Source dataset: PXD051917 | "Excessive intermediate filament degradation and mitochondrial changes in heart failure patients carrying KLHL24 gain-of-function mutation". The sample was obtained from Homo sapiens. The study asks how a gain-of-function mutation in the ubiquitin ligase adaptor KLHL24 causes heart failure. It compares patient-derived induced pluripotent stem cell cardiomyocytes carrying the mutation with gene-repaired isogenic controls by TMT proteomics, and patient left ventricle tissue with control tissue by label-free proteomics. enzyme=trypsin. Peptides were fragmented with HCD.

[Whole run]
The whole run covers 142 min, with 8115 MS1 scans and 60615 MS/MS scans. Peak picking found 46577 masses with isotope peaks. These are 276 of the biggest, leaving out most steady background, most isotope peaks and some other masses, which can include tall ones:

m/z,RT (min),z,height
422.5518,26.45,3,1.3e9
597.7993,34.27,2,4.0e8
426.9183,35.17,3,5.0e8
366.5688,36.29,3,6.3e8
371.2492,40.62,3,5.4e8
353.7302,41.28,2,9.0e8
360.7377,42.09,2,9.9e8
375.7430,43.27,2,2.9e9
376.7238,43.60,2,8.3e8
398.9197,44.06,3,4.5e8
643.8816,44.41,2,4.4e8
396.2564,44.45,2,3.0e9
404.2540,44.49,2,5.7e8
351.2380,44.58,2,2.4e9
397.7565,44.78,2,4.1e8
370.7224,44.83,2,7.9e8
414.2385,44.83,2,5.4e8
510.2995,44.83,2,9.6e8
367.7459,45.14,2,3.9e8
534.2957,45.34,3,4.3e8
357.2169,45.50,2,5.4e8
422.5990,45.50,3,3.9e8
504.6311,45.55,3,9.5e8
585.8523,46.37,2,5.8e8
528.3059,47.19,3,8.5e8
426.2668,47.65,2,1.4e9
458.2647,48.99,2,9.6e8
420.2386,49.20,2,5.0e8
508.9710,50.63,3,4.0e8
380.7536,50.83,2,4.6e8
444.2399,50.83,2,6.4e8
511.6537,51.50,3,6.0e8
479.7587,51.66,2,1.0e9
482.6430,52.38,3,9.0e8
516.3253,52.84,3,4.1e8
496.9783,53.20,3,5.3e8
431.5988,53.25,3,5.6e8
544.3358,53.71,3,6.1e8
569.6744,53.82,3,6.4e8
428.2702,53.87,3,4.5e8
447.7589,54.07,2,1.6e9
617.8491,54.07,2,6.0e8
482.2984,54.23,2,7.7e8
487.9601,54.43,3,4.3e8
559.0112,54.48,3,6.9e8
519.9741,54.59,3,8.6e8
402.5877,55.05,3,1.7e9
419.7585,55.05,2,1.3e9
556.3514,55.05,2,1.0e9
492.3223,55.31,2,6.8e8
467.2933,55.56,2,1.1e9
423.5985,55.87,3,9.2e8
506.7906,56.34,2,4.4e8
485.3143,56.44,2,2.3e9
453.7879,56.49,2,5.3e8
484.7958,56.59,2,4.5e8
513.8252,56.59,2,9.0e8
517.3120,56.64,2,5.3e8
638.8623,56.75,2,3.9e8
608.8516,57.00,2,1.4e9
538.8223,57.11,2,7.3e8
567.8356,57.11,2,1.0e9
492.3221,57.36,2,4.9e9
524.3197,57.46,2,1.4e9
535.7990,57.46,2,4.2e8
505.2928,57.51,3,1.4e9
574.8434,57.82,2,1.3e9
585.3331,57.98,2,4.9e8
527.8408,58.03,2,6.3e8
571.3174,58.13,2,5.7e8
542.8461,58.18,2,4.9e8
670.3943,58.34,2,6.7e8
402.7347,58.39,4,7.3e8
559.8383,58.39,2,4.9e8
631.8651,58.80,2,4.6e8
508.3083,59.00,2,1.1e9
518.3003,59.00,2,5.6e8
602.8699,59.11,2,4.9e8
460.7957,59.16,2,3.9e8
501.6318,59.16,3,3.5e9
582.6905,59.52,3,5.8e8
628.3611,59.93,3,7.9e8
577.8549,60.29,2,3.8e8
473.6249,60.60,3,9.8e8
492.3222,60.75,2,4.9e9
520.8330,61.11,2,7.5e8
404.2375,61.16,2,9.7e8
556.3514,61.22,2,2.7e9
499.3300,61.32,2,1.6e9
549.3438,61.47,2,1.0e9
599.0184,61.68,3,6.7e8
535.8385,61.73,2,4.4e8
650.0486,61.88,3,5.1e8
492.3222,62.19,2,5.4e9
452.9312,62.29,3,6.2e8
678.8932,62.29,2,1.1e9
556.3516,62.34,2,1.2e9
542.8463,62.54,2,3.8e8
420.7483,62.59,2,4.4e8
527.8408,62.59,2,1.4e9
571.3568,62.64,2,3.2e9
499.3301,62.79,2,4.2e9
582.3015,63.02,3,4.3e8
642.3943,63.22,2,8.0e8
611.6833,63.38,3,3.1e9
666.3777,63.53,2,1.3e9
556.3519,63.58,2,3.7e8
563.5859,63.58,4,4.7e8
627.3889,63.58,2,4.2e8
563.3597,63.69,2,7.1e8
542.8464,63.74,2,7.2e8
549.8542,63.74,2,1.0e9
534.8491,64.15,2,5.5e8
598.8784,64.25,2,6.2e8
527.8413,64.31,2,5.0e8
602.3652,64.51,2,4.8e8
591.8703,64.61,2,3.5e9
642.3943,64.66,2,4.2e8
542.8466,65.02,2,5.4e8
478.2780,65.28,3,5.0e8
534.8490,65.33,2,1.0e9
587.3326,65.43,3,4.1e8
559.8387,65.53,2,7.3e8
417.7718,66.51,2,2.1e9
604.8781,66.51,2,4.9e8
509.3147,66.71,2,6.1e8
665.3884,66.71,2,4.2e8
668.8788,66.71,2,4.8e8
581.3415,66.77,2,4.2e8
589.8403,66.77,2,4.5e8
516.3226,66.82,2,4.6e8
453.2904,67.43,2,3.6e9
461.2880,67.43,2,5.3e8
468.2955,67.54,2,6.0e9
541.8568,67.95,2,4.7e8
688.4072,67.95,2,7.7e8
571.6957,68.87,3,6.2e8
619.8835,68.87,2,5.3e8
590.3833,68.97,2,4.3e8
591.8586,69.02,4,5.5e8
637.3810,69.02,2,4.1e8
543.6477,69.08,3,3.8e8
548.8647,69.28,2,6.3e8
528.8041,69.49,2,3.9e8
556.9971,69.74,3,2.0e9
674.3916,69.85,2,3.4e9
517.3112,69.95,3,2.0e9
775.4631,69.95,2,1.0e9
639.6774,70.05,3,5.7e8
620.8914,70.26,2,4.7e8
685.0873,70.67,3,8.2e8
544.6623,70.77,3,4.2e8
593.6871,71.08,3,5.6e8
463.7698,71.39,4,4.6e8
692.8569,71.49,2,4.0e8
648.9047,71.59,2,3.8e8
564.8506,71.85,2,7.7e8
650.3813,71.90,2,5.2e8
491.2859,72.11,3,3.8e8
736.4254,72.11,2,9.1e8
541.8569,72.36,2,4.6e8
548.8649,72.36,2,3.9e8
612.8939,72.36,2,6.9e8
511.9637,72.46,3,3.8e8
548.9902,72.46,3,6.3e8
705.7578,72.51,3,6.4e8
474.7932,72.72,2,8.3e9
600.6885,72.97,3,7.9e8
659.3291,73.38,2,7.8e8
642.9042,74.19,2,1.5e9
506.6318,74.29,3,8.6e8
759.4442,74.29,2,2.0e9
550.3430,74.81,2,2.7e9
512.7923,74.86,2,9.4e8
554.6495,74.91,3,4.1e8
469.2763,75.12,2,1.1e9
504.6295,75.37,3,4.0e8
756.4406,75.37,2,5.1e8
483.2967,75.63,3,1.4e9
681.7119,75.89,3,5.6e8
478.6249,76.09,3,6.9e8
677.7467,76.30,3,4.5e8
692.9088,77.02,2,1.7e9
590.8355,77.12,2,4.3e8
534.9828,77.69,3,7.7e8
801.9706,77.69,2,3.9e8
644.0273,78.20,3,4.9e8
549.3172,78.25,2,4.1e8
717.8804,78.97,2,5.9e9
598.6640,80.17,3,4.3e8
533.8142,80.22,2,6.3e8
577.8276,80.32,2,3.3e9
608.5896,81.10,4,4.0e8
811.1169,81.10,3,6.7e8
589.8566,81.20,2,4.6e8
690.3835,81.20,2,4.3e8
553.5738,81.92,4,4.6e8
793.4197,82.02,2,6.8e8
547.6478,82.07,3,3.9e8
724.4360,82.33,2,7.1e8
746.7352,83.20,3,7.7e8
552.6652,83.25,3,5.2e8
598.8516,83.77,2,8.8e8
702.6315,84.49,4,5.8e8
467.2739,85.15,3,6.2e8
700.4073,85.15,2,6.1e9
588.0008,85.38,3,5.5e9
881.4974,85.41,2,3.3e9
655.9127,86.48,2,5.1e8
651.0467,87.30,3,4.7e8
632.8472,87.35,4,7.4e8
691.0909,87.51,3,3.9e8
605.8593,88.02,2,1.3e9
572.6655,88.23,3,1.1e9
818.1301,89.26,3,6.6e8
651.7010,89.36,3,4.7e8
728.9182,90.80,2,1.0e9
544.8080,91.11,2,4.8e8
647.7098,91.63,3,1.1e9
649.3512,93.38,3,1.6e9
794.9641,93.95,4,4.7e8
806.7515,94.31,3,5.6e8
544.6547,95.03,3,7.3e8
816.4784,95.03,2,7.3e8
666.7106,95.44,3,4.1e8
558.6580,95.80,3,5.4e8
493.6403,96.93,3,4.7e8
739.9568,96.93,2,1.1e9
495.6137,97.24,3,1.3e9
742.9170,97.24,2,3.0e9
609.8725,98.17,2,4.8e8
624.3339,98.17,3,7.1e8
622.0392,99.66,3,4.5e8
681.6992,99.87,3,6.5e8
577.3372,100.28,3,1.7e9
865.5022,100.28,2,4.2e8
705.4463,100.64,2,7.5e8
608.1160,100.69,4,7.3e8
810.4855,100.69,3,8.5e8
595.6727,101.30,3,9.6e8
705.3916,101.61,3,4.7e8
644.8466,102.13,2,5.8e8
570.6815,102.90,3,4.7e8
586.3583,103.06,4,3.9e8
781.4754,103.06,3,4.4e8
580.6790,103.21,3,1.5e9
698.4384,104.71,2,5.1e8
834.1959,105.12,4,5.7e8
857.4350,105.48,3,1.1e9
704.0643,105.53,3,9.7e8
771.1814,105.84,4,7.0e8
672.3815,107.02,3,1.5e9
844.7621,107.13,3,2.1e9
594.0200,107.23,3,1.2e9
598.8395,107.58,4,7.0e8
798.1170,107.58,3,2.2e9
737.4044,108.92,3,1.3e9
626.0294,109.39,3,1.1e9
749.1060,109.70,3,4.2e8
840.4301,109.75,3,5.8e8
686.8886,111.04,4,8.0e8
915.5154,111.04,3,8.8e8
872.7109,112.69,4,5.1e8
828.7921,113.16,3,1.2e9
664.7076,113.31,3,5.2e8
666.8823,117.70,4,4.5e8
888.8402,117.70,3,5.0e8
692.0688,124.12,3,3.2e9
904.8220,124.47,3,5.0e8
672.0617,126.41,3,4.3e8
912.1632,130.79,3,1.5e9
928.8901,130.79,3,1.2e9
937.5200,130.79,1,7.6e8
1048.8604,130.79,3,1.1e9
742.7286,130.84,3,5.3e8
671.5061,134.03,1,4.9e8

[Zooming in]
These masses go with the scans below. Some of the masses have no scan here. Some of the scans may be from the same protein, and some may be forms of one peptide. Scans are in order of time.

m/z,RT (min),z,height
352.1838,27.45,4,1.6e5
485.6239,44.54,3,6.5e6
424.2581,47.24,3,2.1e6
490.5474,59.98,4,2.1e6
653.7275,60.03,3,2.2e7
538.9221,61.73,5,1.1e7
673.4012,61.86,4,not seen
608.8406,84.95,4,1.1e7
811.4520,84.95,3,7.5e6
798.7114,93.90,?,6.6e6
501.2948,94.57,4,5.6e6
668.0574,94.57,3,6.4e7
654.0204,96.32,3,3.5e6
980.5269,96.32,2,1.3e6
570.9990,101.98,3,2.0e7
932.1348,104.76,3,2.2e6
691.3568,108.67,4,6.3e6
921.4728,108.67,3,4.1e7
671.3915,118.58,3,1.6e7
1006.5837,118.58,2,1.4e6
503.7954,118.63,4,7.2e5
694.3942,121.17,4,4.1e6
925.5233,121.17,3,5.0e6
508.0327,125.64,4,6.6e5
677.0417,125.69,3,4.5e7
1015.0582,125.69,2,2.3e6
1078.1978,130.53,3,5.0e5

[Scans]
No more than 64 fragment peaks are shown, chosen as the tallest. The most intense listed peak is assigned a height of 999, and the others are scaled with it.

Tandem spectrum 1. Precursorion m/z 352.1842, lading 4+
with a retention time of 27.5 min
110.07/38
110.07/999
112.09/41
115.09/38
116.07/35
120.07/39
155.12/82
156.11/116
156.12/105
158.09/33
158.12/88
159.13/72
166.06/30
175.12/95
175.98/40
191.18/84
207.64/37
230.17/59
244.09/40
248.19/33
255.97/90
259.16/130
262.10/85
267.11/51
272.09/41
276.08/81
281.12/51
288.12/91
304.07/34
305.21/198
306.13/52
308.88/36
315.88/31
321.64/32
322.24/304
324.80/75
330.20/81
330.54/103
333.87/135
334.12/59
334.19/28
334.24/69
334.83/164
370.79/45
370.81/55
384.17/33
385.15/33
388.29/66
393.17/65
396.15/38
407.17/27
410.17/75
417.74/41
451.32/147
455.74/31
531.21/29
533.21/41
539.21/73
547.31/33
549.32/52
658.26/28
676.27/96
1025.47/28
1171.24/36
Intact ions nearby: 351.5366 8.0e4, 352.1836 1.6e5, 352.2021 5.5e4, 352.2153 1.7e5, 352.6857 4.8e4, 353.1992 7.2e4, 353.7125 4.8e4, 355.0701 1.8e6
Matches:
1) [Acetyl]-THEEHHAAK[TMTpro] [firm]
Protein: ATP-dependent 6-phosphofructokinase, muscle type (PFKM, P08237)
What each peak is: 110.07 [immonium H], 116.07 [a1], 281.12 [b2], 305.21 [whole tag], 396.15 [int. HEE], 407.17 [b6(2+)], 410.17 [b3], 451.32 [y1], 533.21 [int. HEEH], 539.21 [b4], 658.26 [b5-18], 676.27 [b5]

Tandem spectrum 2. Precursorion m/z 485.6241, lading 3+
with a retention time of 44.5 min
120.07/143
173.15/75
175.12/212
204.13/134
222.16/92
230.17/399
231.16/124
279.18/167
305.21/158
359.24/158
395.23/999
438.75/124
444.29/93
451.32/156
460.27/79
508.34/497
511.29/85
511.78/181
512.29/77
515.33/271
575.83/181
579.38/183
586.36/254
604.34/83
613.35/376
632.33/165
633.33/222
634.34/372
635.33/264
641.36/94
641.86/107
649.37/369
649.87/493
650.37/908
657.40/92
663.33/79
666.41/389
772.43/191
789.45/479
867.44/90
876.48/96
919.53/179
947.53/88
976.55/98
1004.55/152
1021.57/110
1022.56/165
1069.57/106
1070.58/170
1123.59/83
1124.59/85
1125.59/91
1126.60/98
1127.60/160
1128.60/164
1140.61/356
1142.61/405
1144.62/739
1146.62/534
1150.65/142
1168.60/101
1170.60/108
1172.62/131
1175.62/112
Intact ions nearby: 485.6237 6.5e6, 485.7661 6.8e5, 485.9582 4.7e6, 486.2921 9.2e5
Matches:
1) [TMTpro]-RAAADSAGK[TMTpro] [firm]
Protein: Ankyrin-2 (ANK2, Q01484)
What each peak is: 231.16 [b1(2+)], 305.21 [whole tag], 395.23 [b5(2+)], 438.75 [b6(2+)], 451.32 [y1], 508.34 [y2], 515.33 [b2-17], 579.38 [y3], 586.36 [b3-17], 657.40 [b4-17], 666.41 [y4], 772.43 [b5-17], 789.45 [b5], 876.48 [b6], 919.53 [a7], 947.53 [b7], 976.55 [a8], 1004.55 [b8]

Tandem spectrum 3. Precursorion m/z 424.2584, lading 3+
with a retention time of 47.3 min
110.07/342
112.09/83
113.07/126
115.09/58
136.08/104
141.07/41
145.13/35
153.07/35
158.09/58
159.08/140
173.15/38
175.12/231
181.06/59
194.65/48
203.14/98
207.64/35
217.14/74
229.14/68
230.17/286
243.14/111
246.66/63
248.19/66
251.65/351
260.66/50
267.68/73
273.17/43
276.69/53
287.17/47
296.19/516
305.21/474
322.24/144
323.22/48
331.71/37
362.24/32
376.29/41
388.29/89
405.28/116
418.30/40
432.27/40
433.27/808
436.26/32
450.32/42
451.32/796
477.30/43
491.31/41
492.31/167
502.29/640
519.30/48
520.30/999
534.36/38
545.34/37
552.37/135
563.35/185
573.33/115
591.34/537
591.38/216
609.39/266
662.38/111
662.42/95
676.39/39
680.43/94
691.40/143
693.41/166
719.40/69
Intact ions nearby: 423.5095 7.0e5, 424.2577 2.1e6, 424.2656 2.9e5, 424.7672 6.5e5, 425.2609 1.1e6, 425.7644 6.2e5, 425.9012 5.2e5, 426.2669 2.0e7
Matches:
1) [TMTpro]-QSAAGTK[TMTpro] [firm]
Protein: ATP-dependent 6-phosphofructokinase, muscle type (PFKM, P08237)
What each peak is: 141.07 [int. SA-18], 159.08 [int. SA], 267.68 [y2-18(2+)], 276.69 [y2(2+)], 296.19 [y3-18(2+)], 305.21 [whole tag], 331.71 [y4-18(2+)], 405.28 [a1], 433.27 [b1], 451.32 [y1], 492.31 [a2], 502.29 [b2-18], 520.30 [b2], 534.36 [y2-18], 552.37 [y2], 563.35 [a3], 573.33 [b3-18], 591.34 [b3], 591.38 [y3-18], 609.39 [y3], 662.38 [b4], 662.42 [y4-18], 680.43 [y4], 691.40 [a5], 719.40 [b5]

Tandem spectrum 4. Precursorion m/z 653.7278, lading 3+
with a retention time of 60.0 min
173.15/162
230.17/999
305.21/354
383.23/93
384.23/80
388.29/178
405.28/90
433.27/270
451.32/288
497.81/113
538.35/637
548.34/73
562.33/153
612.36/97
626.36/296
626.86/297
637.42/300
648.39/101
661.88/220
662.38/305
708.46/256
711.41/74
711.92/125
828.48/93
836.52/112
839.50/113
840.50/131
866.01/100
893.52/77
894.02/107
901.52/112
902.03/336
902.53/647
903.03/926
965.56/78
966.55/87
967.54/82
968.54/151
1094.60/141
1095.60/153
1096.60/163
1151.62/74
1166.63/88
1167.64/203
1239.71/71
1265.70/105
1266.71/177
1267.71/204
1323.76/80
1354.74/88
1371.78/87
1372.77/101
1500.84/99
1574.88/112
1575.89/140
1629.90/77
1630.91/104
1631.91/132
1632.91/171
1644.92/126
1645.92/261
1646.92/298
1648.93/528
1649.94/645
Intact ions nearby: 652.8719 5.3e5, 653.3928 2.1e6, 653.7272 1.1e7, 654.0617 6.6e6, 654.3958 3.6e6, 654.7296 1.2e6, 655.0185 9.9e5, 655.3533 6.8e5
Matches:
1) [TMTpro]-QK[TMTpro]EEQAVSK[TMTpro] [firm]
Protein: Ankyrin-2 (ANK2, Q01484)
What each peak is: 305.21 [whole tag], 405.28 [a1], 433.27 [b1], 451.32 [y1], 497.81 [b3(2+)], 538.35 [y2], 562.33 [b4(2+)], 626.36 [b5(2+)], 626.86 [b5(2+) M+1], 637.42 [y3], 661.88 [b6(2+)], 662.38 [b6(2+) M+1], 708.46 [y4], 711.41 [b7(2+)], 711.92 [b7(2+) M+1], 836.52 [y5], 965.56 [y6], 966.55 [y6 M+1], 1094.60 [y7], 1095.60 [y7 M+1], 1096.60 [y7 M+2]

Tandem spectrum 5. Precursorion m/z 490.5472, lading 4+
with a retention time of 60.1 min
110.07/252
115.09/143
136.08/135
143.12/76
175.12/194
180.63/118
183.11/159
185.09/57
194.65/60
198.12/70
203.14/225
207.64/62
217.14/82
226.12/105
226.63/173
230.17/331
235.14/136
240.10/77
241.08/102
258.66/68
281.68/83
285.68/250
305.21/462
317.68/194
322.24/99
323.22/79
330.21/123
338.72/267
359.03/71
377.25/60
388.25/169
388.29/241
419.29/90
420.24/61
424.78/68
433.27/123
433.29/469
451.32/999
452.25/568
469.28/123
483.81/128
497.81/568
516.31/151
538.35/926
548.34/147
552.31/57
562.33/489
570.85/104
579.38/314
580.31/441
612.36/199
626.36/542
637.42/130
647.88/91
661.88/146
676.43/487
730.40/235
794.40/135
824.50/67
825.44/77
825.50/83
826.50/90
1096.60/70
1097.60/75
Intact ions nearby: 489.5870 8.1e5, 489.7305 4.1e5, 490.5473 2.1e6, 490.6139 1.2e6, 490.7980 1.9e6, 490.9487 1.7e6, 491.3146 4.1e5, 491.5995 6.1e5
Same neutral mass as scan 4, in a different charge state and at about the same time. Recurring here: scan 4's b1, b3(2+), b4(2+), b5(2+), b6(2+), y1, y2 and y3.
Matches:
1) [TMTpro]-QK[TMTpro]EEQAVSK[TMTpro] [firm]
Protein: Ankyrin-2 (ANK2, Q01484)
What each peak is: 305.21 [whole tag], 424.78 [b2-17(2+)], 433.27 [b1], 433.29 [b2(2+)], 451.32 [y1], 497.81 [b3(2+)], 538.35 [y2], 562.33 [b4(2+)], 626.36 [b5(2+)], 637.42 [y3], 661.88 [b6(2+)]

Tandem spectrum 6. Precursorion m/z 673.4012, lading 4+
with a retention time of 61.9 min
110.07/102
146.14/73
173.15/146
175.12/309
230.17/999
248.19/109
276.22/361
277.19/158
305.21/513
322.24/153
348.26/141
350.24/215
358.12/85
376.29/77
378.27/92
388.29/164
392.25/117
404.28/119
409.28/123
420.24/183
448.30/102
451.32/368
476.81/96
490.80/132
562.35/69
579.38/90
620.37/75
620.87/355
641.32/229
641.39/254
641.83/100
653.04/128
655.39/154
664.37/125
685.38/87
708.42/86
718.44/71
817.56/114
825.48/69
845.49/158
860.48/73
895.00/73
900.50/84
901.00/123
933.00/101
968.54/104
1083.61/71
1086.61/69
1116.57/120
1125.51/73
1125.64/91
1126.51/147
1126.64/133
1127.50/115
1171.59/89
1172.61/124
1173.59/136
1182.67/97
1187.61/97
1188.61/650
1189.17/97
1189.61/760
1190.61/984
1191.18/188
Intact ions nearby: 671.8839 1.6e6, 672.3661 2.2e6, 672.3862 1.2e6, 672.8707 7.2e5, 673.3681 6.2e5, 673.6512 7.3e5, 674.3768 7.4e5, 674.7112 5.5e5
Matches:
1) [TMTpro]-TK[TMTpro]EDEK[TMTpro]DDK[TMTpro]PIR [tentative]
Protein: 26S proteasome regulatory subunit 7 (PSMC2, P35998), if the peptide is right
What each peak is: 175.12 [y1], 305.21 [whole tag], 378.27 [a1], 409.28 [y4(2+)], 817.56 [y4]

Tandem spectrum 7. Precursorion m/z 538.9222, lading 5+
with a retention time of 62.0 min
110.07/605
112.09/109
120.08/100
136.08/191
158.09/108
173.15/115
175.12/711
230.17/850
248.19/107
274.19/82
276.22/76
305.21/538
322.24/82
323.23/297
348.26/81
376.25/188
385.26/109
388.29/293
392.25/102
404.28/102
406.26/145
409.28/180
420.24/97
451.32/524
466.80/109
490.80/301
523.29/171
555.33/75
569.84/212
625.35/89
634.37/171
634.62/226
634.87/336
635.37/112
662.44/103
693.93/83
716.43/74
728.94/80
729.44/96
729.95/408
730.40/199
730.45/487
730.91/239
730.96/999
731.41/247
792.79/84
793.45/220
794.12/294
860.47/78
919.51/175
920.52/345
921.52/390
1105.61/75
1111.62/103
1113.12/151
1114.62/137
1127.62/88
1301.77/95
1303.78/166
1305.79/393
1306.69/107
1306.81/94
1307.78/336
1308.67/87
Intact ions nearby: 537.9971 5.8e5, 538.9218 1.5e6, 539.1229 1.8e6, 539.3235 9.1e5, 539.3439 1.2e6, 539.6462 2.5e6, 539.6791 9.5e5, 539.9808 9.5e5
Matches:
1) [TMTpro]-TK[TMTpro]EDEK[TMTpro]DDK[TMTpro]PIR [good]
Protein: 26S proteasome regulatory subunit 7 (PSMC2, P35998)
What each peak is: 112.09 [immonium R-17], 158.09 [y1-17], 175.12 [y1], 305.21 [whole tag], 385.26 [y3], 406.26 [b1], 409.28 [y4(2+)], 466.80 [y5(2+)], 625.35 [b8(3+)]

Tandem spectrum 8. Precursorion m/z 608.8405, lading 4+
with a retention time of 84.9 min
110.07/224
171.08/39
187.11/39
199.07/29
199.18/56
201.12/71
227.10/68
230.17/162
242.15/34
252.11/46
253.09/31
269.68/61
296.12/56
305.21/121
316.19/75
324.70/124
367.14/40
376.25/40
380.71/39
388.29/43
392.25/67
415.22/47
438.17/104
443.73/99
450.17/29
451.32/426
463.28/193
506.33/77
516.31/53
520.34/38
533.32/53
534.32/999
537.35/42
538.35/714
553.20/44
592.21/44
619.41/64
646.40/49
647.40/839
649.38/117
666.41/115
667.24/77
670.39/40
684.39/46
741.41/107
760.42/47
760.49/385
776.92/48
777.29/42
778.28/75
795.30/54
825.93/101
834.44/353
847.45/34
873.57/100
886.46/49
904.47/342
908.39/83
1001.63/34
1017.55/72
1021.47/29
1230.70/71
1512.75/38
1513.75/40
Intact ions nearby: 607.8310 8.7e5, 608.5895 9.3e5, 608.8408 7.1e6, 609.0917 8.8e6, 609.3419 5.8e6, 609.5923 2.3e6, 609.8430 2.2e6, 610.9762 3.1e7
Matches:
1) [TMTpro]-SAALLLQNDHNADVQSK[TMTpro] [firm]
Protein: Ankyrin-2 (ANK2, Q01484)
What each peak is: 110.07 [immonium H], 242.15 [int. LQ], 252.11 [int. HN], 253.09 [int. DH], 269.68 [y2(2+)], 305.21 [whole tag], 324.70 [y3-18(2+)], 367.14 [int. NDH], 392.25 [b1], 438.17 [int. DHNA], 451.32 [y1], 463.28 [b2], 506.33 [a3], 516.31 [b3-18], 520.34 [y2-18], 534.32 [b3], 538.35 [y2], 619.41 [a4], 647.40 [b4], 649.38 [y3-17], 666.41 [y3], 684.39 [b10(2+)], 741.41 [b11(2+)], 760.49 [b5], 776.92 [b12(2+)], 825.93 [b13-17(2+)], 834.44 [b13(2+)], 873.57 [b6], 1001.63 [b7], 1230.70 [b9]

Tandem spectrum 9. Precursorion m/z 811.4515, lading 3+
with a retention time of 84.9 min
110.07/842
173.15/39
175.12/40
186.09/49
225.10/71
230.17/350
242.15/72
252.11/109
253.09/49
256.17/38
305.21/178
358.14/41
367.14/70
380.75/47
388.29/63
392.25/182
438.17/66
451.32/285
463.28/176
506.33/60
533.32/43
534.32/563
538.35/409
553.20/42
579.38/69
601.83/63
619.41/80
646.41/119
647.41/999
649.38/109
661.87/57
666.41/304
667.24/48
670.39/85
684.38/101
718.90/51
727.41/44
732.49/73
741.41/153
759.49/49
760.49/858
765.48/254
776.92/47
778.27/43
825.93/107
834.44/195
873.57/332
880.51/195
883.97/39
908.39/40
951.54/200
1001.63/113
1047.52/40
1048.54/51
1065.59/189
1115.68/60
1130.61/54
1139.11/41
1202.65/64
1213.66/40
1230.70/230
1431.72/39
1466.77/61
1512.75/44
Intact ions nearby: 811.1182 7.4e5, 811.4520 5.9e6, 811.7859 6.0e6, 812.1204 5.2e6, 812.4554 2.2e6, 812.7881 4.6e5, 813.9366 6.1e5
Same neutral mass as scan 8, in a different charge state and at about the same time. Shared peaks include scan 8's b9, b10(2+), b11(2+), b12(2+), b13(2+), y1, y2 and y3.
Matches:
1) [TMTpro]-SAALLLQNDHNADVQSK[TMTpro] [firm]
Protein: Ankyrin-2 (ANK2, Q01484)
What each peak is: 110.07 [immonium H], 186.09 [int. NA], 225.10 [int. DH-28], 242.15 [int. LQ], 252.11 [int. HN], 253.09 [int. DH], 256.17 [int. AAL], 305.21 [whole tag], 358.14 [int. QND], 367.14 [int. NDH], 392.25 [b1], 438.17 [int. DHNA], 451.32 [y1], 463.28 [b2], 506.33 [a3], 534.32 [b3], 538.35 [y2], 601.83 [y8(2+)], 619.41 [a4], 647.41 [b4], 649.38 [y3-17], 666.41 [y3], 684.38 [b10(2+)], 732.49 [a5], 741.41 [b11(2+)], 760.49 [b5], 765.48 [y4], 776.92 [b12(2+)], 825.93 [b13-17(2+)], 834.44 [b13(2+)], 873.57 [b6], 880.51 [y5], 883.97 [b14(2+)], 951.54 [y6], 1001.63 [b7], 1065.59 [y7], 1115.68 [b8], 1202.65 [y8], 1230.70 [b9], 1431.72 [y10]

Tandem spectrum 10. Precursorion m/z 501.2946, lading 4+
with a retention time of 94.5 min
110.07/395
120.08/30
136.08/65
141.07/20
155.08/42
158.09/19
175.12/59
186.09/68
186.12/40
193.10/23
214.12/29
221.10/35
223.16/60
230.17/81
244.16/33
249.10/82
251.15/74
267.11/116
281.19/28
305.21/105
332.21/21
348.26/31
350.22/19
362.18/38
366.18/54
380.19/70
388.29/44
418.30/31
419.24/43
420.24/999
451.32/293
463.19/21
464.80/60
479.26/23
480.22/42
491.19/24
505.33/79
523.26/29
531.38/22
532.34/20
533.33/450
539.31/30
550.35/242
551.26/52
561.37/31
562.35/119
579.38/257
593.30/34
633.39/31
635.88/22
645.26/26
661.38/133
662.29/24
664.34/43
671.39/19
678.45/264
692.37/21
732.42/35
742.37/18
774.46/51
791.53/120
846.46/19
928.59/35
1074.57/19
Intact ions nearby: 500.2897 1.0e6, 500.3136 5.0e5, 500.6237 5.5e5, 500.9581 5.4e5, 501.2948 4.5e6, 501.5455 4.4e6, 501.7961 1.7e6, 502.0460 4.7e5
Matches:
1) [TMTpro]-DLQANVEHLVQK[TMTpro] [firm]
Protein: ATP-dependent 6-phosphofructokinase, muscle type (PFKM, P08237)
What each peak is: 110.07 [immonium H], 158.09 [int. AN-28], 186.09 [int. AN], 186.12 [int. NV-28], 214.12 [int. NV], 223.16 [int. HL-28], 249.10 [int. EH-18], 251.15 [int. HL], 267.11 [int. EH], 305.21 [whole tag], 350.22 [int. HLV], 362.18 [int. EHL-18], 366.18 [int. VEH], 380.19 [int. EHL], 420.24 [b1], 451.32 [y1], 464.80 [y5(2+)], 479.26 [int. VEHL], 480.22 [int. NVEH], 505.33 [a2], 533.33 [b2], 561.37 [y2-18], 562.35 [y2-17], 579.38 [y2], 633.39 [a3], 635.88 [y8(2+)], 661.38 [b3], 671.39 [y9(2+)], 678.45 [y3], 732.42 [b4], 791.53 [y4], 846.46 [b5], 928.59 [y5], 1074.57 [b7]

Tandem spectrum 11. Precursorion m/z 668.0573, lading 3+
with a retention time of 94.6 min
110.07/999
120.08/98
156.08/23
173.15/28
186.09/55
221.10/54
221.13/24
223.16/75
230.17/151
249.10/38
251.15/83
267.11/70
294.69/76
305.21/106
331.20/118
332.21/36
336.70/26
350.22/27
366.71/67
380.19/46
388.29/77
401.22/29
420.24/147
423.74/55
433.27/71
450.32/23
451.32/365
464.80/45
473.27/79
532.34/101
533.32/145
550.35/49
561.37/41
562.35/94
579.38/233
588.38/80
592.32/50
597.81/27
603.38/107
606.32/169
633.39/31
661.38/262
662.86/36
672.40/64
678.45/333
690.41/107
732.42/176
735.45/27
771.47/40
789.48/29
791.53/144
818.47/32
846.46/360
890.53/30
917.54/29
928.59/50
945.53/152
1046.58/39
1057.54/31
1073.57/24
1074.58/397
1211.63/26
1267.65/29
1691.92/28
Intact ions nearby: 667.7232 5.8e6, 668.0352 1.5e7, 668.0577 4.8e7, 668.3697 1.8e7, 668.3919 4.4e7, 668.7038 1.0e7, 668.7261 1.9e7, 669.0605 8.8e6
The same neutral mass as scan 10, in a different charge state and at about the same time. Shared peaks include that scan's b5, b7, y1, y2, y3, y4, y5 and y5(2+).
Matches:
1) [TMTpro]-DLQANVEHLVQK[TMTpro] [firm]
Protein: ATP-dependent 6-phosphofructokinase, muscle type (PFKM, P08237)
What each peak is: 110.07 [immonium H], 186.09 [int. AN], 223.16 [int. HL-28], 249.10 [int. EH-18], 251.15 [int. HL], 267.11 [int. EH], 305.21 [whole tag], 350.22 [int. HLV], 380.19 [int. EHL], 420.24 [b1], 451.32 [y1], 464.80 [y5(2+)], 533.32 [b2], 561.37 [y2-18], 562.35 [y2-17], 579.38 [y2], 597.81 [b8-17(2+)], 606.32 [b8(2+)], 633.39 [a3], 661.38 [b3], 662.86 [b9(2+)], 678.45 [y3], 732.42 [b4], 791.53 [y4], 818.47 [a5], 846.46 [b5], 917.54 [a6], 928.59 [y5], 945.53 [b6], 1046.58 [a7], 1057.54 [b7-17], 1074.58 [b7], 1211.63 [b8]
Probably co-isolated: [TMTpro]-GAVASVTFDDFHK[TMTpro], 3+, precursor 668.04. Ions: 433.27 [b2], 532.34 [b3], 588.38 [y2], 603.38 [b4], 690.41 [b5], 735.45 [y3], 789.48 [b6], 890.53 [b7], 1267.65 [b10]

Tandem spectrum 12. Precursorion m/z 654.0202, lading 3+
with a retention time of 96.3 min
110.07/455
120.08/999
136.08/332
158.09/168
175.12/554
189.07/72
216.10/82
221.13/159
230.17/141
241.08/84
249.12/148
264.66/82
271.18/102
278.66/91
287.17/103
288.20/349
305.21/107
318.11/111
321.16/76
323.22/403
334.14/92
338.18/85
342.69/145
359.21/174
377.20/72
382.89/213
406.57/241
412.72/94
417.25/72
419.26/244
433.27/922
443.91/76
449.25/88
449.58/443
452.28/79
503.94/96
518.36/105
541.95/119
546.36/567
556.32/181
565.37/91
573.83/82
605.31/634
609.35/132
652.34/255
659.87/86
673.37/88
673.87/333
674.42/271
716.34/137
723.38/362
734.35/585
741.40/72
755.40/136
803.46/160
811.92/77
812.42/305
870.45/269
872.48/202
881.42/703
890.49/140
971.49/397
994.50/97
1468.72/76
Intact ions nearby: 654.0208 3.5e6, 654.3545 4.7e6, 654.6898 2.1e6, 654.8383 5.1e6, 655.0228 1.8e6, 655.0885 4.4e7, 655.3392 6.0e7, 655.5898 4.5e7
Matches:
1) [TMTpro]-QIQESVTFASQVYR [firm]
Protein: Ankyrin-2 (ANK2, Q01484)
What each peak is: 120.08 [immonium F], 136.08 [immonium Y], 158.09 [y1-17], 175.12 [y1], 216.10 [int. SQ], 221.13 [int. TF-28], 249.12 [int. TF], 305.21 [whole tag], 321.16 [y2-17], 338.18 [y2], 433.27 [b1], 518.36 [a2], 546.36 [b2], 652.34 [y5], 674.42 [b3], 723.38 [y6], 803.46 [b4], 870.45 [y7], 872.48 [b5-18], 890.49 [b5], 971.49 [y8]

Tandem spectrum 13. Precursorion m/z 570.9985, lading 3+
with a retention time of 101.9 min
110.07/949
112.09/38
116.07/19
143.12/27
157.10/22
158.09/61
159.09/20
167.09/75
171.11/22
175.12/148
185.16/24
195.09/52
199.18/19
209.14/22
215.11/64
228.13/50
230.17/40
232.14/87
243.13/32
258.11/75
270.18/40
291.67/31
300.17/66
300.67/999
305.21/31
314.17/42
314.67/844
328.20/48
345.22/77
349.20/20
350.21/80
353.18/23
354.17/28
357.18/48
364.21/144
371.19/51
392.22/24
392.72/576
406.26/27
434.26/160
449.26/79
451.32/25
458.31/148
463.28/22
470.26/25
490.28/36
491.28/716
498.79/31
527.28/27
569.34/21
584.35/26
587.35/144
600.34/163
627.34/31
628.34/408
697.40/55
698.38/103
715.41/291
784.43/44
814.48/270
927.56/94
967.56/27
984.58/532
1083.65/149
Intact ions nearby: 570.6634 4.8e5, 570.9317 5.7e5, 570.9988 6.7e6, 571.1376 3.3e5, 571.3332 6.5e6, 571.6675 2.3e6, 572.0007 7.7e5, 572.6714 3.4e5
Matches:
1) [TMTpro]-EGHVGLVQELLGR [firm]
Protein: Ankyrin-2 (ANK2, Q01484)
What each peak is: 110.07 [immonium H], 112.09 [immonium R-17], 143.12 [int. GL-28], 157.10 [int. VG], 158.09 [y1-17], 167.09 [int. GH-28], 171.11 [int. GL], 175.12 [y1], 195.09 [int. GH], 215.11 [y2-17], 228.13 [int. VQ], 232.14 [y2], 243.13 [int. EL], 258.11 [int. QE], 270.18 [int. VGL], 305.21 [whole tag], 314.67 [b3(2+)], 328.20 [y3-17], 345.22 [y3], 349.20 [y6-18(2+)], 353.18 [int. QEL-18], 357.18 [int. VQE], 364.21 [b4(2+)], 371.19 [int. QEL], 392.72 [b5(2+)], 406.26 [a1], 434.26 [b1], 449.26 [b6(2+)], 458.31 [y4], 463.28 [a2], 470.26 [int. LVQE], 491.28 [b2], 498.79 [b7(2+)], 569.34 [y5-18], 587.35 [y5], 600.34 [a3], 627.34 [b9(2+)], 628.34 [b3], 697.40 [y6-18], 698.38 [y6-17], 715.41 [y6], 784.43 [b5], 814.48 [y7], 927.56 [y8], 967.56 [y9-17], 984.58 [y9], 1083.65 [y10]

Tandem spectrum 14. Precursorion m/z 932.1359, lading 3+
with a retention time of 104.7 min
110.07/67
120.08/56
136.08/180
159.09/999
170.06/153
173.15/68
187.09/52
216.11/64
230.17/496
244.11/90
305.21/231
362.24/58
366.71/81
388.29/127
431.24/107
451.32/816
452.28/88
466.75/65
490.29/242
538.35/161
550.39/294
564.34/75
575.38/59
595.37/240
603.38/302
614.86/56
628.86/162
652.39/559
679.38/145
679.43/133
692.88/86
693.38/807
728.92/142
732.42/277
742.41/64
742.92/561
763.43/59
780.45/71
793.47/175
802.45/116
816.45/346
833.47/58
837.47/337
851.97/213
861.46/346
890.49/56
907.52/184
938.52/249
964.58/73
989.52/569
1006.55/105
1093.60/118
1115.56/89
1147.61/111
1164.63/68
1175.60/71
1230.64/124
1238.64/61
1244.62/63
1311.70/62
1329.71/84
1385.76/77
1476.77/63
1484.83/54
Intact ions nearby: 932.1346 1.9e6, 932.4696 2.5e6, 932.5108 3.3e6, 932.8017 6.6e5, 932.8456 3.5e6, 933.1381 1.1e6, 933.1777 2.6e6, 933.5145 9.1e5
Matches:
1) [TMTpro]-GQIEEAGWSYVGGW[Dioxidation]TGQGGSK[TMTpro] [tentative]
Protein: ATP-dependent 6-phosphofructokinase, muscle type (PFKM, P08237), if the peptide is right
What each peak is: 136.08 [immonium Y], 159.09 [immonium W], 216.11 [int. GW-28], 244.11 [int. GW], 305.21 [whole tag], 362.24 [b1], 451.32 [y1], 490.29 [b2], 538.35 [y2], 575.38 [a3], 595.37 [y3], 603.38 [b3], 652.39 [y4], 732.42 [b4], 763.43 [y5-17], 780.45 [y5], 833.47 [a5], 837.47 [y6], 861.46 [b5], 938.52 [y7], 989.52 [b7], 1147.61 [a8], 1175.60 [b8], 1244.62 [b9-18]

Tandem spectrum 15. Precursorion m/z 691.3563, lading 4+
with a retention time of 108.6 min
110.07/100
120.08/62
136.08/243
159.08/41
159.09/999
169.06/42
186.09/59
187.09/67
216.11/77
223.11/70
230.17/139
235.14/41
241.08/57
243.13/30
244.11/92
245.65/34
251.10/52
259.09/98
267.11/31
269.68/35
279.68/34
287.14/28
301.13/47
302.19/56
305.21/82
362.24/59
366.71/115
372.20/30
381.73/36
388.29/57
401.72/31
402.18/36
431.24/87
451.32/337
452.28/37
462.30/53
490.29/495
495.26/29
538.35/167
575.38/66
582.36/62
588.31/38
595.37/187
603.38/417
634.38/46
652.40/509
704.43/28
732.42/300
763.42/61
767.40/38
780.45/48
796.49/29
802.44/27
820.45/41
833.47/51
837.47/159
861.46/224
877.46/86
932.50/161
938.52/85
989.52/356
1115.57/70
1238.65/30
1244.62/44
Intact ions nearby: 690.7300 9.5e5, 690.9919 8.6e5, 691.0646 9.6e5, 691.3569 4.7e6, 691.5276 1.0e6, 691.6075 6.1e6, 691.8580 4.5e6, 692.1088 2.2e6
Matches:
1) [TMTpro]-GQIEEAGWSYVGGWTGQGGSK[TMTpro] [firm]
Protein: ATP-dependent 6-phosphofructokinase, muscle type (PFKM, P08237)
What each peak is: 136.08 [immonium Y], 159.08 [int. TG], 159.09 [immonium W], 186.09 [int. GQ], 216.11 [int. GW-28], 223.11 [int. SY-28], 241.08 [int. EE-18], 243.13 [int. IE], 244.11 [int. GW], 251.10 [int. SY], 259.09 [int. EE], 269.68 [y2(2+)], 287.14 [int. TGQ], 301.13 [int. GGW], 305.21 [whole tag], 362.24 [b1], 381.73 [y5-18(2+)], 402.18 [int. AGWS], 451.32 [y1], 462.30 [a2], 490.29 [b2], 538.35 [y2], 575.38 [a3], 595.37 [y3], 603.38 [b3], 634.38 [y4-18], 652.40 [y4], 704.43 [a4], 732.42 [b4], 763.42 [y5-17], 780.45 [y5], 820.45 [y6-17], 833.47 [a5], 837.47 [y6], 861.46 [b5], 932.50 [b6], 938.52 [y7], 989.52 [b7], 1238.65 [y10], 1244.62 [b9-18]

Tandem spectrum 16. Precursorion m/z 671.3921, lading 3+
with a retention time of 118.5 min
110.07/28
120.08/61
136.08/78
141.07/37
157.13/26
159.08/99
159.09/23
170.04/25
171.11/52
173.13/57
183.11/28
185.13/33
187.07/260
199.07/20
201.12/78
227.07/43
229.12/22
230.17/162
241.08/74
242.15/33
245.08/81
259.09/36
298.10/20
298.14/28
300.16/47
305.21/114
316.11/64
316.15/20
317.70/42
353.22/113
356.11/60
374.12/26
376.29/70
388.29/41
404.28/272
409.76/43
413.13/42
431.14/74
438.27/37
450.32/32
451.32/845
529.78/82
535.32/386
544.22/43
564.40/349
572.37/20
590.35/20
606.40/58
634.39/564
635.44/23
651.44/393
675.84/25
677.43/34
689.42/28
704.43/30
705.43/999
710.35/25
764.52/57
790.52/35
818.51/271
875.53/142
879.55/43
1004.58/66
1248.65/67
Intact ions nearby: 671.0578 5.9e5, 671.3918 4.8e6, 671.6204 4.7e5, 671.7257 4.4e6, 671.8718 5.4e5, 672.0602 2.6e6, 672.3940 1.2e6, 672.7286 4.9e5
Matches:
1) [TMTpro]-VMVALGEEDLSIK[TMTpro] [firm]
Protein: [Pyruvate dehydrogenase (acetyl-transferring)] kinase isozyme 2, mitochondrial (PDK2, Q15119)
What each peak is: 157.13 [int. AL-28], 159.08 [int. GE-28], 171.11 [int. VA], 173.13 [int. LS-28], 183.11 [int. LS-18], 185.13 [int. AL], 187.07 [int. GE], 201.12 [int. LS], 227.07 [int. ED-18], 229.12 [int. DL], 241.08 [int. EE-18], 242.15 [int. ALG], 245.08 [int. ED], 259.09 [int. EE], 298.10 [int. GEE-18], 298.14 [int. DLS-18], 300.16 [int. LGE], 305.21 [whole tag], 316.11 [int. GEE], 316.15 [int. DLS], 356.11 [int. EED-18], 374.12 [int. EED], 376.29 [a1], 404.28 [b1], 431.14 [int. GEED], 451.32 [y1], 535.32 [b2], 564.40 [y2], 606.40 [a3], 634.39 [b3], 651.44 [y3], 677.43 [a4], 705.43 [b4], 764.52 [y4], 790.52 [a5], 818.51 [b5], 875.53 [b6], 879.55 [y5], 1004.58 [b7], 1248.65 [b9]

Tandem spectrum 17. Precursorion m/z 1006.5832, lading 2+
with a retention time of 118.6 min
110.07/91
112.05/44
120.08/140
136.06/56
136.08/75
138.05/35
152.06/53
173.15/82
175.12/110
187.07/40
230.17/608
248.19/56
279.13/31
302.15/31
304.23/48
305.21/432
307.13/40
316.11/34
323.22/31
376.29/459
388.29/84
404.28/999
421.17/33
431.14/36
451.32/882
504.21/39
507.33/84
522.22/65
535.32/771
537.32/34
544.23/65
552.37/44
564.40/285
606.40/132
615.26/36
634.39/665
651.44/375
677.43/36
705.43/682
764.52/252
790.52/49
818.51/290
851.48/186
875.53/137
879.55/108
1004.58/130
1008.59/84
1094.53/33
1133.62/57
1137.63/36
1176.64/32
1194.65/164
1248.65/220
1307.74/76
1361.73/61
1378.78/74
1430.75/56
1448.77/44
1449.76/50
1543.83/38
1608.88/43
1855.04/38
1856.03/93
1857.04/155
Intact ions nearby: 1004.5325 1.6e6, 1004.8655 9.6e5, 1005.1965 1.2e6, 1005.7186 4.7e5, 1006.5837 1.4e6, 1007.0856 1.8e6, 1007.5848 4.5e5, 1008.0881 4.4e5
Same neutral mass as scan 16, in a different charge state and at about the same time. Shared peaks include that scan's b6, b7, b9, y1, y2, y3, y4 and y5.
Matches:
1) [TMTpro]-VMVALGEEDLSIK[TMTpro] [firm]
Protein: [Pyruvate dehydrogenase (acetyl-transferring)] kinase isozyme 2, mitochondrial (PDK2, Q15119)
What each peak is: 187.07 [int. GE], 302.15 [int. MVA], 305.21 [whole tag], 316.11 [int. GEE], 376.29 [a1], 404.28 [b1], 431.14 [int. GEED], 451.32 [y1], 507.33 [a2], 535.32 [b2], 564.40 [y2], 606.40 [a3], 634.39 [b3], 651.44 [y3], 677.43 [a4], 705.43 [b4], 764.52 [y4], 790.52 [a5], 818.51 [b5], 875.53 [b6], 879.55 [y5], 1004.58 [b7], 1008.59 [y6], 1133.62 [b8], 1137.63 [y7], 1176.64 [y8-18], 1194.65 [y8], 1248.65 [b9], 1307.74 [y9], 1361.73 [b10], 1378.78 [y10], 1430.75 [b11-18], 1448.77 [b11], 1449.76 [b11 M+1], 1543.83 [b12-18], 1608.88 [y12]

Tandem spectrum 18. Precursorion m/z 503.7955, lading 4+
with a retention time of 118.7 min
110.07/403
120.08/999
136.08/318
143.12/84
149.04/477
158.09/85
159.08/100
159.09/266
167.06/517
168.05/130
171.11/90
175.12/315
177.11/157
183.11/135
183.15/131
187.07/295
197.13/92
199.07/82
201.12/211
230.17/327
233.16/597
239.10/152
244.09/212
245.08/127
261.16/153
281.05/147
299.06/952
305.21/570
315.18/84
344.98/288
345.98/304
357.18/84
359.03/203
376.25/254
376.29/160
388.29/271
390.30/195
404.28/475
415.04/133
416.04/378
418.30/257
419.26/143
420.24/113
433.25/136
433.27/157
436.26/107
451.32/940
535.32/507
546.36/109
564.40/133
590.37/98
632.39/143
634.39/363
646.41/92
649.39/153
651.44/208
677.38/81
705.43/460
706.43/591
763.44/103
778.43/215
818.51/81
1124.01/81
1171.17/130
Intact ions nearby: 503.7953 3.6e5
The same neutral mass as scan 17, in a different charge state and at about the same time. Recurring here: that scan's b1, b2, b3, b4, b5, y1, y2 and y3.
Matches:
1) [TMTpro]-VMVALGEEDLSIK[TMTpro] [firm]
Protein: [Pyruvate dehydrogenase (acetyl-transferring)] kinase isozyme 2, mitochondrial (PDK2, Q15119)
What each peak is: 305.21 [whole tag], 376.29 [a1], 404.28 [b1], 451.32 [y1], 535.32 [b2], 564.40 [y2], 634.39 [b3], 651.44 [y3], 705.43 [b4], 818.51 [b5]

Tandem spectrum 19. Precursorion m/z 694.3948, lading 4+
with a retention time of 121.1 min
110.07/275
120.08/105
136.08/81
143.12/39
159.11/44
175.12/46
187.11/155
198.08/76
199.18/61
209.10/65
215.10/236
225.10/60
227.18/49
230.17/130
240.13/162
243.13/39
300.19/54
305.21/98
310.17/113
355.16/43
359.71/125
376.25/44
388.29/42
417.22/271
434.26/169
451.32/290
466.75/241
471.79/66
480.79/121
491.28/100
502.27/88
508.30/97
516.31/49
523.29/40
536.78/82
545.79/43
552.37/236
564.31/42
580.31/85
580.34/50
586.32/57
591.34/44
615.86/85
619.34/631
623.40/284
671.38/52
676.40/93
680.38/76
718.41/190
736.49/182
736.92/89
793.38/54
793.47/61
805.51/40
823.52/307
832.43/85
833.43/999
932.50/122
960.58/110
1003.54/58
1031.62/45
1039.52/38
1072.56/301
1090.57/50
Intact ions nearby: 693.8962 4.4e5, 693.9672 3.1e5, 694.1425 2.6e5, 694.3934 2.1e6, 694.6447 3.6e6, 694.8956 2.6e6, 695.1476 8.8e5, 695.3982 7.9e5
Matches:
1) [TMTpro]-EGQVDVASVLLEAGAAHSLATK[TMTpro] [firm]
Protein: Ankyrin-2 (ANK2, Q01484)
What each peak is: 110.07 [immonium H], 159.11 [int. SV-28], 187.11 [int. SV], 199.18 [int. LL-28], 209.10 [int. AH], 215.10 [int. VD], 225.10 [int. HS], 227.18 [int. LL], 243.13 [int. LE], 300.19 [int. SVL], 305.21 [whole tag], 434.26 [b1], 451.32 [y1], 471.79 [y6-18(2+)], 480.79 [y6(2+)], 491.28 [b2], 516.31 [y7(2+)], 552.37 [y2], 580.34 [y9(2+)], 591.34 [y15(3+)], 615.86 [y10(2+)], 619.34 [b3], 623.40 [y3], 671.38 [y11-18(2+)], 680.38 [y11(2+)], 718.41 [b4], 736.49 [y4], 736.92 [y12(2+)], 793.47 [y13(2+)], 805.51 [y5-18], 823.52 [y5], 833.43 [b5], 932.50 [b6], 960.58 [y6], 1003.54 [b7], 1031.62 [y7], 1072.56 [b8-18], 1090.57 [b8]

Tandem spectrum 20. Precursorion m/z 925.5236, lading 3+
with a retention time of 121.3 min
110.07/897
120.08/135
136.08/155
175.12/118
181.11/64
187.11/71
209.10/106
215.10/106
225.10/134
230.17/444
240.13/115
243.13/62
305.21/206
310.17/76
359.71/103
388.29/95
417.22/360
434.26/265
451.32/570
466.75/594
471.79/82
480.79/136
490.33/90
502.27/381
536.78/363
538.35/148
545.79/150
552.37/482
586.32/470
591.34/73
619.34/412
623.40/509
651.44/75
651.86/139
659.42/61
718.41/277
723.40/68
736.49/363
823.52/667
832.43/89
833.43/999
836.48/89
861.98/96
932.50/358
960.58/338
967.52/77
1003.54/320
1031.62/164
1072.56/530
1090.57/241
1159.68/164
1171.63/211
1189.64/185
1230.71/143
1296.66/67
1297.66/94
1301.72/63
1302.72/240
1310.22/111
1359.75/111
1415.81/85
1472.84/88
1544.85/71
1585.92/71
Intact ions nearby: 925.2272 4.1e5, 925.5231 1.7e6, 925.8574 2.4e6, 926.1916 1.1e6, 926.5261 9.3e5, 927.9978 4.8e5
The same neutral mass as scan 19, at another charge and at about the same time. Shared peaks include scan 19's y1, y2, y3, y4, y5, y6, y6(2+) and y7.
Matches:
1) [TMTpro]-EGQVDVASVLLEAGAAHSLATK[TMTpro] [firm]
Protein: Ankyrin-2 (ANK2, Q01484)
What each peak is: 110.07 [immonium H], 181.11 [int. AH-28], 187.11 [int. SV], 209.10 [int. AH], 215.10 [int. VD], 225.10 [int. HS], 243.13 [int. LE], 305.21 [whole tag], 434.26 [b1], 451.32 [y1], 471.79 [y6-18(2+)], 480.79 [y6(2+)], 552.37 [y2], 591.34 [a3], 619.34 [b3], 623.40 [y3], 718.41 [b4], 736.49 [y4], 823.52 [y5], 833.43 [b5], 932.50 [b6], 960.58 [y6], 967.52 [b17-18(2+)], 1003.54 [b7], 1031.62 [y7], 1072.56 [b8-18], 1090.57 [b8], 1159.68 [y9], 1171.63 [b9-18], 1189.64 [b9], 1230.71 [y10], 1302.72 [b10], 1359.75 [y11], 1415.81 [b11], 1472.84 [y12], 1544.85 [b12], 1585.92 [y13]

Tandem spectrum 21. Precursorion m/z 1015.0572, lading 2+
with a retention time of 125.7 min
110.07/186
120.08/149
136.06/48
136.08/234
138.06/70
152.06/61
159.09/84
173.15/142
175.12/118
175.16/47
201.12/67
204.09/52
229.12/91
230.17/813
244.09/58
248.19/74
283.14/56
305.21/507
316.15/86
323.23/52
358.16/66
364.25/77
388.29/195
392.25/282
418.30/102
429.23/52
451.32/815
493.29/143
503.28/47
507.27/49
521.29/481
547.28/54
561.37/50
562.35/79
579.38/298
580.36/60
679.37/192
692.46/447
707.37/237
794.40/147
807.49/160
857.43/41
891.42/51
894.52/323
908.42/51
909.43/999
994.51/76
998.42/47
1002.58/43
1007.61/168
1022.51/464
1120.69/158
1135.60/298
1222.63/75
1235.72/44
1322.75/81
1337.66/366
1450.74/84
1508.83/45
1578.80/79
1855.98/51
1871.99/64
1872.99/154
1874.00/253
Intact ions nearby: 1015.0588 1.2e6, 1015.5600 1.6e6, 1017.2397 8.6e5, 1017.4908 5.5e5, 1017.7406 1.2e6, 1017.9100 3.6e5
Matches:
1) [TMTpro]-SEWSDLLSDLQK[TMTpro] [firm]
Protein: ATP-dependent 6-phosphofructokinase, muscle type (PFKM, P08237)
What each peak is: 159.09 [immonium W], 201.12 [int. LS], 229.12 [int. DL], 305.21 [whole tag], 316.15 [int. SDL], 364.25 [a1], 392.25 [b1], 429.23 [int. SDLL], 451.32 [y1], 493.29 [a2], 503.28 [b2-18], 521.29 [b2], 561.37 [y2-18], 562.35 [y2-17], 579.38 [y2], 679.37 [a3], 692.46 [y3], 707.37 [b3], 794.40 [b4], 807.49 [y4], 891.42 [b5-18], 894.52 [y5], 909.43 [b5], 994.51 [a6], 1007.61 [y6], 1022.51 [b6], 1120.69 [y7], 1135.60 [b7], 1222.63 [b8], 1235.72 [y8], 1322.75 [y9], 1337.66 [b9], 1450.74 [b10], 1508.83 [y10], 1578.80 [b11]

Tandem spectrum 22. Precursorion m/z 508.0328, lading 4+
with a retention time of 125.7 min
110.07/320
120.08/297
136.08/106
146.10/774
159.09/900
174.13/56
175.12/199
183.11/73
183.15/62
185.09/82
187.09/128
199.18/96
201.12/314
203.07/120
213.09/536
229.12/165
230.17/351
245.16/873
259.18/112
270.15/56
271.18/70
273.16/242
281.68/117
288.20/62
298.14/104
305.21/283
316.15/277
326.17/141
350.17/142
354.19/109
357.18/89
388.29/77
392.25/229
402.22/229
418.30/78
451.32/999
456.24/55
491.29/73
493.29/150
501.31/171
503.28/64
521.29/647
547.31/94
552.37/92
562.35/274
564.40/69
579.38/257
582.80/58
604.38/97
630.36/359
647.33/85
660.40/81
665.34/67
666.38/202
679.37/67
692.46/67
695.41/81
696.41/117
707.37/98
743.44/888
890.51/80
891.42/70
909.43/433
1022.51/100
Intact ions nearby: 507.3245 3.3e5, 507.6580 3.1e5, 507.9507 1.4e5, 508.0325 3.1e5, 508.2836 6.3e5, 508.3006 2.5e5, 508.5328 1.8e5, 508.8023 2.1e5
The same neutral mass as scan 21, in a different charge state and at about the same time. Recurring here: that scan's b1, b2, b3, b5, b6, y1, y2 and y3.
Matches:
1) [TMTpro]-SEWSDLLSDLQK[TMTpro] [firm]
Protein: ATP-dependent 6-phosphofructokinase, muscle type (PFKM, P08237)
What each peak is: 159.09 [immonium W], 281.68 [y2-17(2+)], 298.14 [int. SDL-18], 305.21 [whole tag], 316.15 [int. SDL], 357.18 [int. DLQ], 392.25 [b1], 451.32 [y1], 493.29 [a2], 503.28 [b2-18], 521.29 [b2], 562.35 [y2-17], 579.38 [y2], 679.37 [a3], 692.46 [y3], 707.37 [b3], 891.42 [b5-18], 909.43 [b5], 1022.51 [b6]

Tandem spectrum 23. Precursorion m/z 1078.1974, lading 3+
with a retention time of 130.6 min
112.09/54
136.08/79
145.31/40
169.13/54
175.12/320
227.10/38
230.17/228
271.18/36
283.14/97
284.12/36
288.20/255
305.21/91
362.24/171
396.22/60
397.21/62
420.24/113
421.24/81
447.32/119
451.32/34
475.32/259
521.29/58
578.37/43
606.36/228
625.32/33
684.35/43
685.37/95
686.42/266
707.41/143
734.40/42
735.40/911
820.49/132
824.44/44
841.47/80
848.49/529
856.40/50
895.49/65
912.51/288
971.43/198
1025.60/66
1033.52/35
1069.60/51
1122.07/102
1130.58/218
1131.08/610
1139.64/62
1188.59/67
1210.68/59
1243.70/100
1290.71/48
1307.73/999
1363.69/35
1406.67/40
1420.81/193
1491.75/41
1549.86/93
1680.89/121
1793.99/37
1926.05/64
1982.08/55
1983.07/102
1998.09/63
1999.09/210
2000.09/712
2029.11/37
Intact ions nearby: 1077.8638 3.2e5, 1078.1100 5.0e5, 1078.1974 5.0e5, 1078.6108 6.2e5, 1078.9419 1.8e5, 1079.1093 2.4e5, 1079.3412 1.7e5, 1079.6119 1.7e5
Matches:
1) [TMTpro]-DTYGDDPVSNQNIQYFLDRFYLSR as its M+2 isotope [good]
Protein: [Pyruvate dehydrogenase (acetyl-transferring)] kinase isozyme 2, mitochondrial (PDK2, Q15119)
What each peak is: 112.09 [immonium R-17], 136.08 [immonium Y], 175.12 [y1], 305.21 [whole tag], 420.24 [b1], 421.24 [y6(2+)], 521.29 [b2], 684.35 [b3], 685.37 [y5], 824.44 [y6-17], 841.47 [y6], 856.40 [b5], 971.43 [b6], 1122.07 [y18-17(2+)], 1130.58 [y18(2+)], 1131.08 [y18(2+) M+1]

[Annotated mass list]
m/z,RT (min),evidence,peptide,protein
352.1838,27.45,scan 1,[Acetyl]-THEEHHAAK[TMTpro],PFKM
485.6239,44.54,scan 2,[TMTpro]-RAAADSAGK[TMTpro],ANK2
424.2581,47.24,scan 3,[TMTpro]-QSAAGTK[TMTpro],PFKM
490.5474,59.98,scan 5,[TMTpro]-QK[TMTpro]EEQAVSK[TMTpro],ANK2
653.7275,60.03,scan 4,[TMTpro]-QK[TMTpro]EEQAVSK[TMTpro],ANK2
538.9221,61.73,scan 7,[TMTpro]-TK[TMTpro]EDEK[TMTpro]DDK[TMTpro]PIR,PSMC2
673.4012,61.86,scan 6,[TMTpro]-TK[TMTpro]EDEK[TMTpro]DDK[TMTpro]PIR (uncertain),"PSMC2, if the peptide is right"
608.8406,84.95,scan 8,[TMTpro]-SAALLLQNDHNADVQSK[TMTpro],ANK2
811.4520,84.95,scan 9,[TMTpro]-SAALLLQNDHNADVQSK[TMTpro],ANK2
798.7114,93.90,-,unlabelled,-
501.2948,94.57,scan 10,[TMTpro]-DLQANVEHLVQK[TMTpro],PFKM
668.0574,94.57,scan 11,[TMTpro]-DLQANVEHLVQK[TMTpro],PFKM
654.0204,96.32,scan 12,[TMTpro]-QIQESVTFASQVYR,ANK2
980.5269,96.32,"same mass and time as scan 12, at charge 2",[TMTpro]-QIQESVTFASQVYR,ANK2
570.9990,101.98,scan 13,[TMTpro]-EGHVGLVQELLGR,ANK2
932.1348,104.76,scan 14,[TMTpro]-GQIEEAGWSYVGGW[Dioxidation]TGQGGSK[TMTpro] (only a guess),"PFKM, if the peptide is right"
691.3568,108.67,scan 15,[TMTpro]-GQIEEAGWSYVGGWTGQGGSK[TMTpro],PFKM
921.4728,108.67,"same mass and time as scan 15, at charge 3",[TMTpro]-GQIEEAGWSYVGGWTGQGGSK[TMTpro],PFKM
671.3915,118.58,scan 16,[TMTpro]-VMVALGEEDLSIK[TMTpro],PDK2
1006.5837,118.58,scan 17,[TMTpro]-VMVALGEEDLSIK[TMTpro],PDK2
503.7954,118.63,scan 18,[TMTpro]-VMVALGEEDLSIK[TMTpro],PDK2
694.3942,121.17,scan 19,[TMTpro]-EGQVDVASVLLEAGAAHSLATK[TMTpro],ANK2
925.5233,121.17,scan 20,[TMTpro]-EGQVDVASVLLEAGAAHSLATK[TMTpro],ANK2
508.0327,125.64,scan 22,[TMTpro]-SEWSDLLSDLQK[TMTpro],PFKM
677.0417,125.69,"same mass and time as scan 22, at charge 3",[TMTpro]-SEWSDLLSDLQK[TMTpro],PFKM
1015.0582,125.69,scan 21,[TMTpro]-SEWSDLLSDLQK[TMTpro],PFKM
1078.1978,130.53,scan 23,[TMTpro]-DTYGDDPVSNQNIQYFLDRFYLSR as its M+2 isotope,PDK2

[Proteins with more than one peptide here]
- Scans 1, 3, 10, 11, 15, 21 and 22: 5 peptides of ATP-dependent 6-phosphofructokinase, muscle type (PFKM, P08237). These scans cover residues 2-10, 130-141, 446-466, 558-564 and 604-615 of its 780 residues. Scan 14 may belong here too.
- Scans 2, 4, 5, 8, 9, 12, 13, 19 and 20: 6 peptides of Ankyrin-2 (ANK2, Q01484). These scans cover residues 74-86, 207-223, 540-561, 586-594, 1306-1319 and 3693-3701 of its 3957 residues.
- Scans 16, 17, 18 and 23: 2 peptides of [Pyruvate dehydrogenase (acetyl-transferring)] kinase isozyme 2, mitochondrial (PDK2, Q15119). These scans cover residues 139-162 and 275-287 of its 407 residues.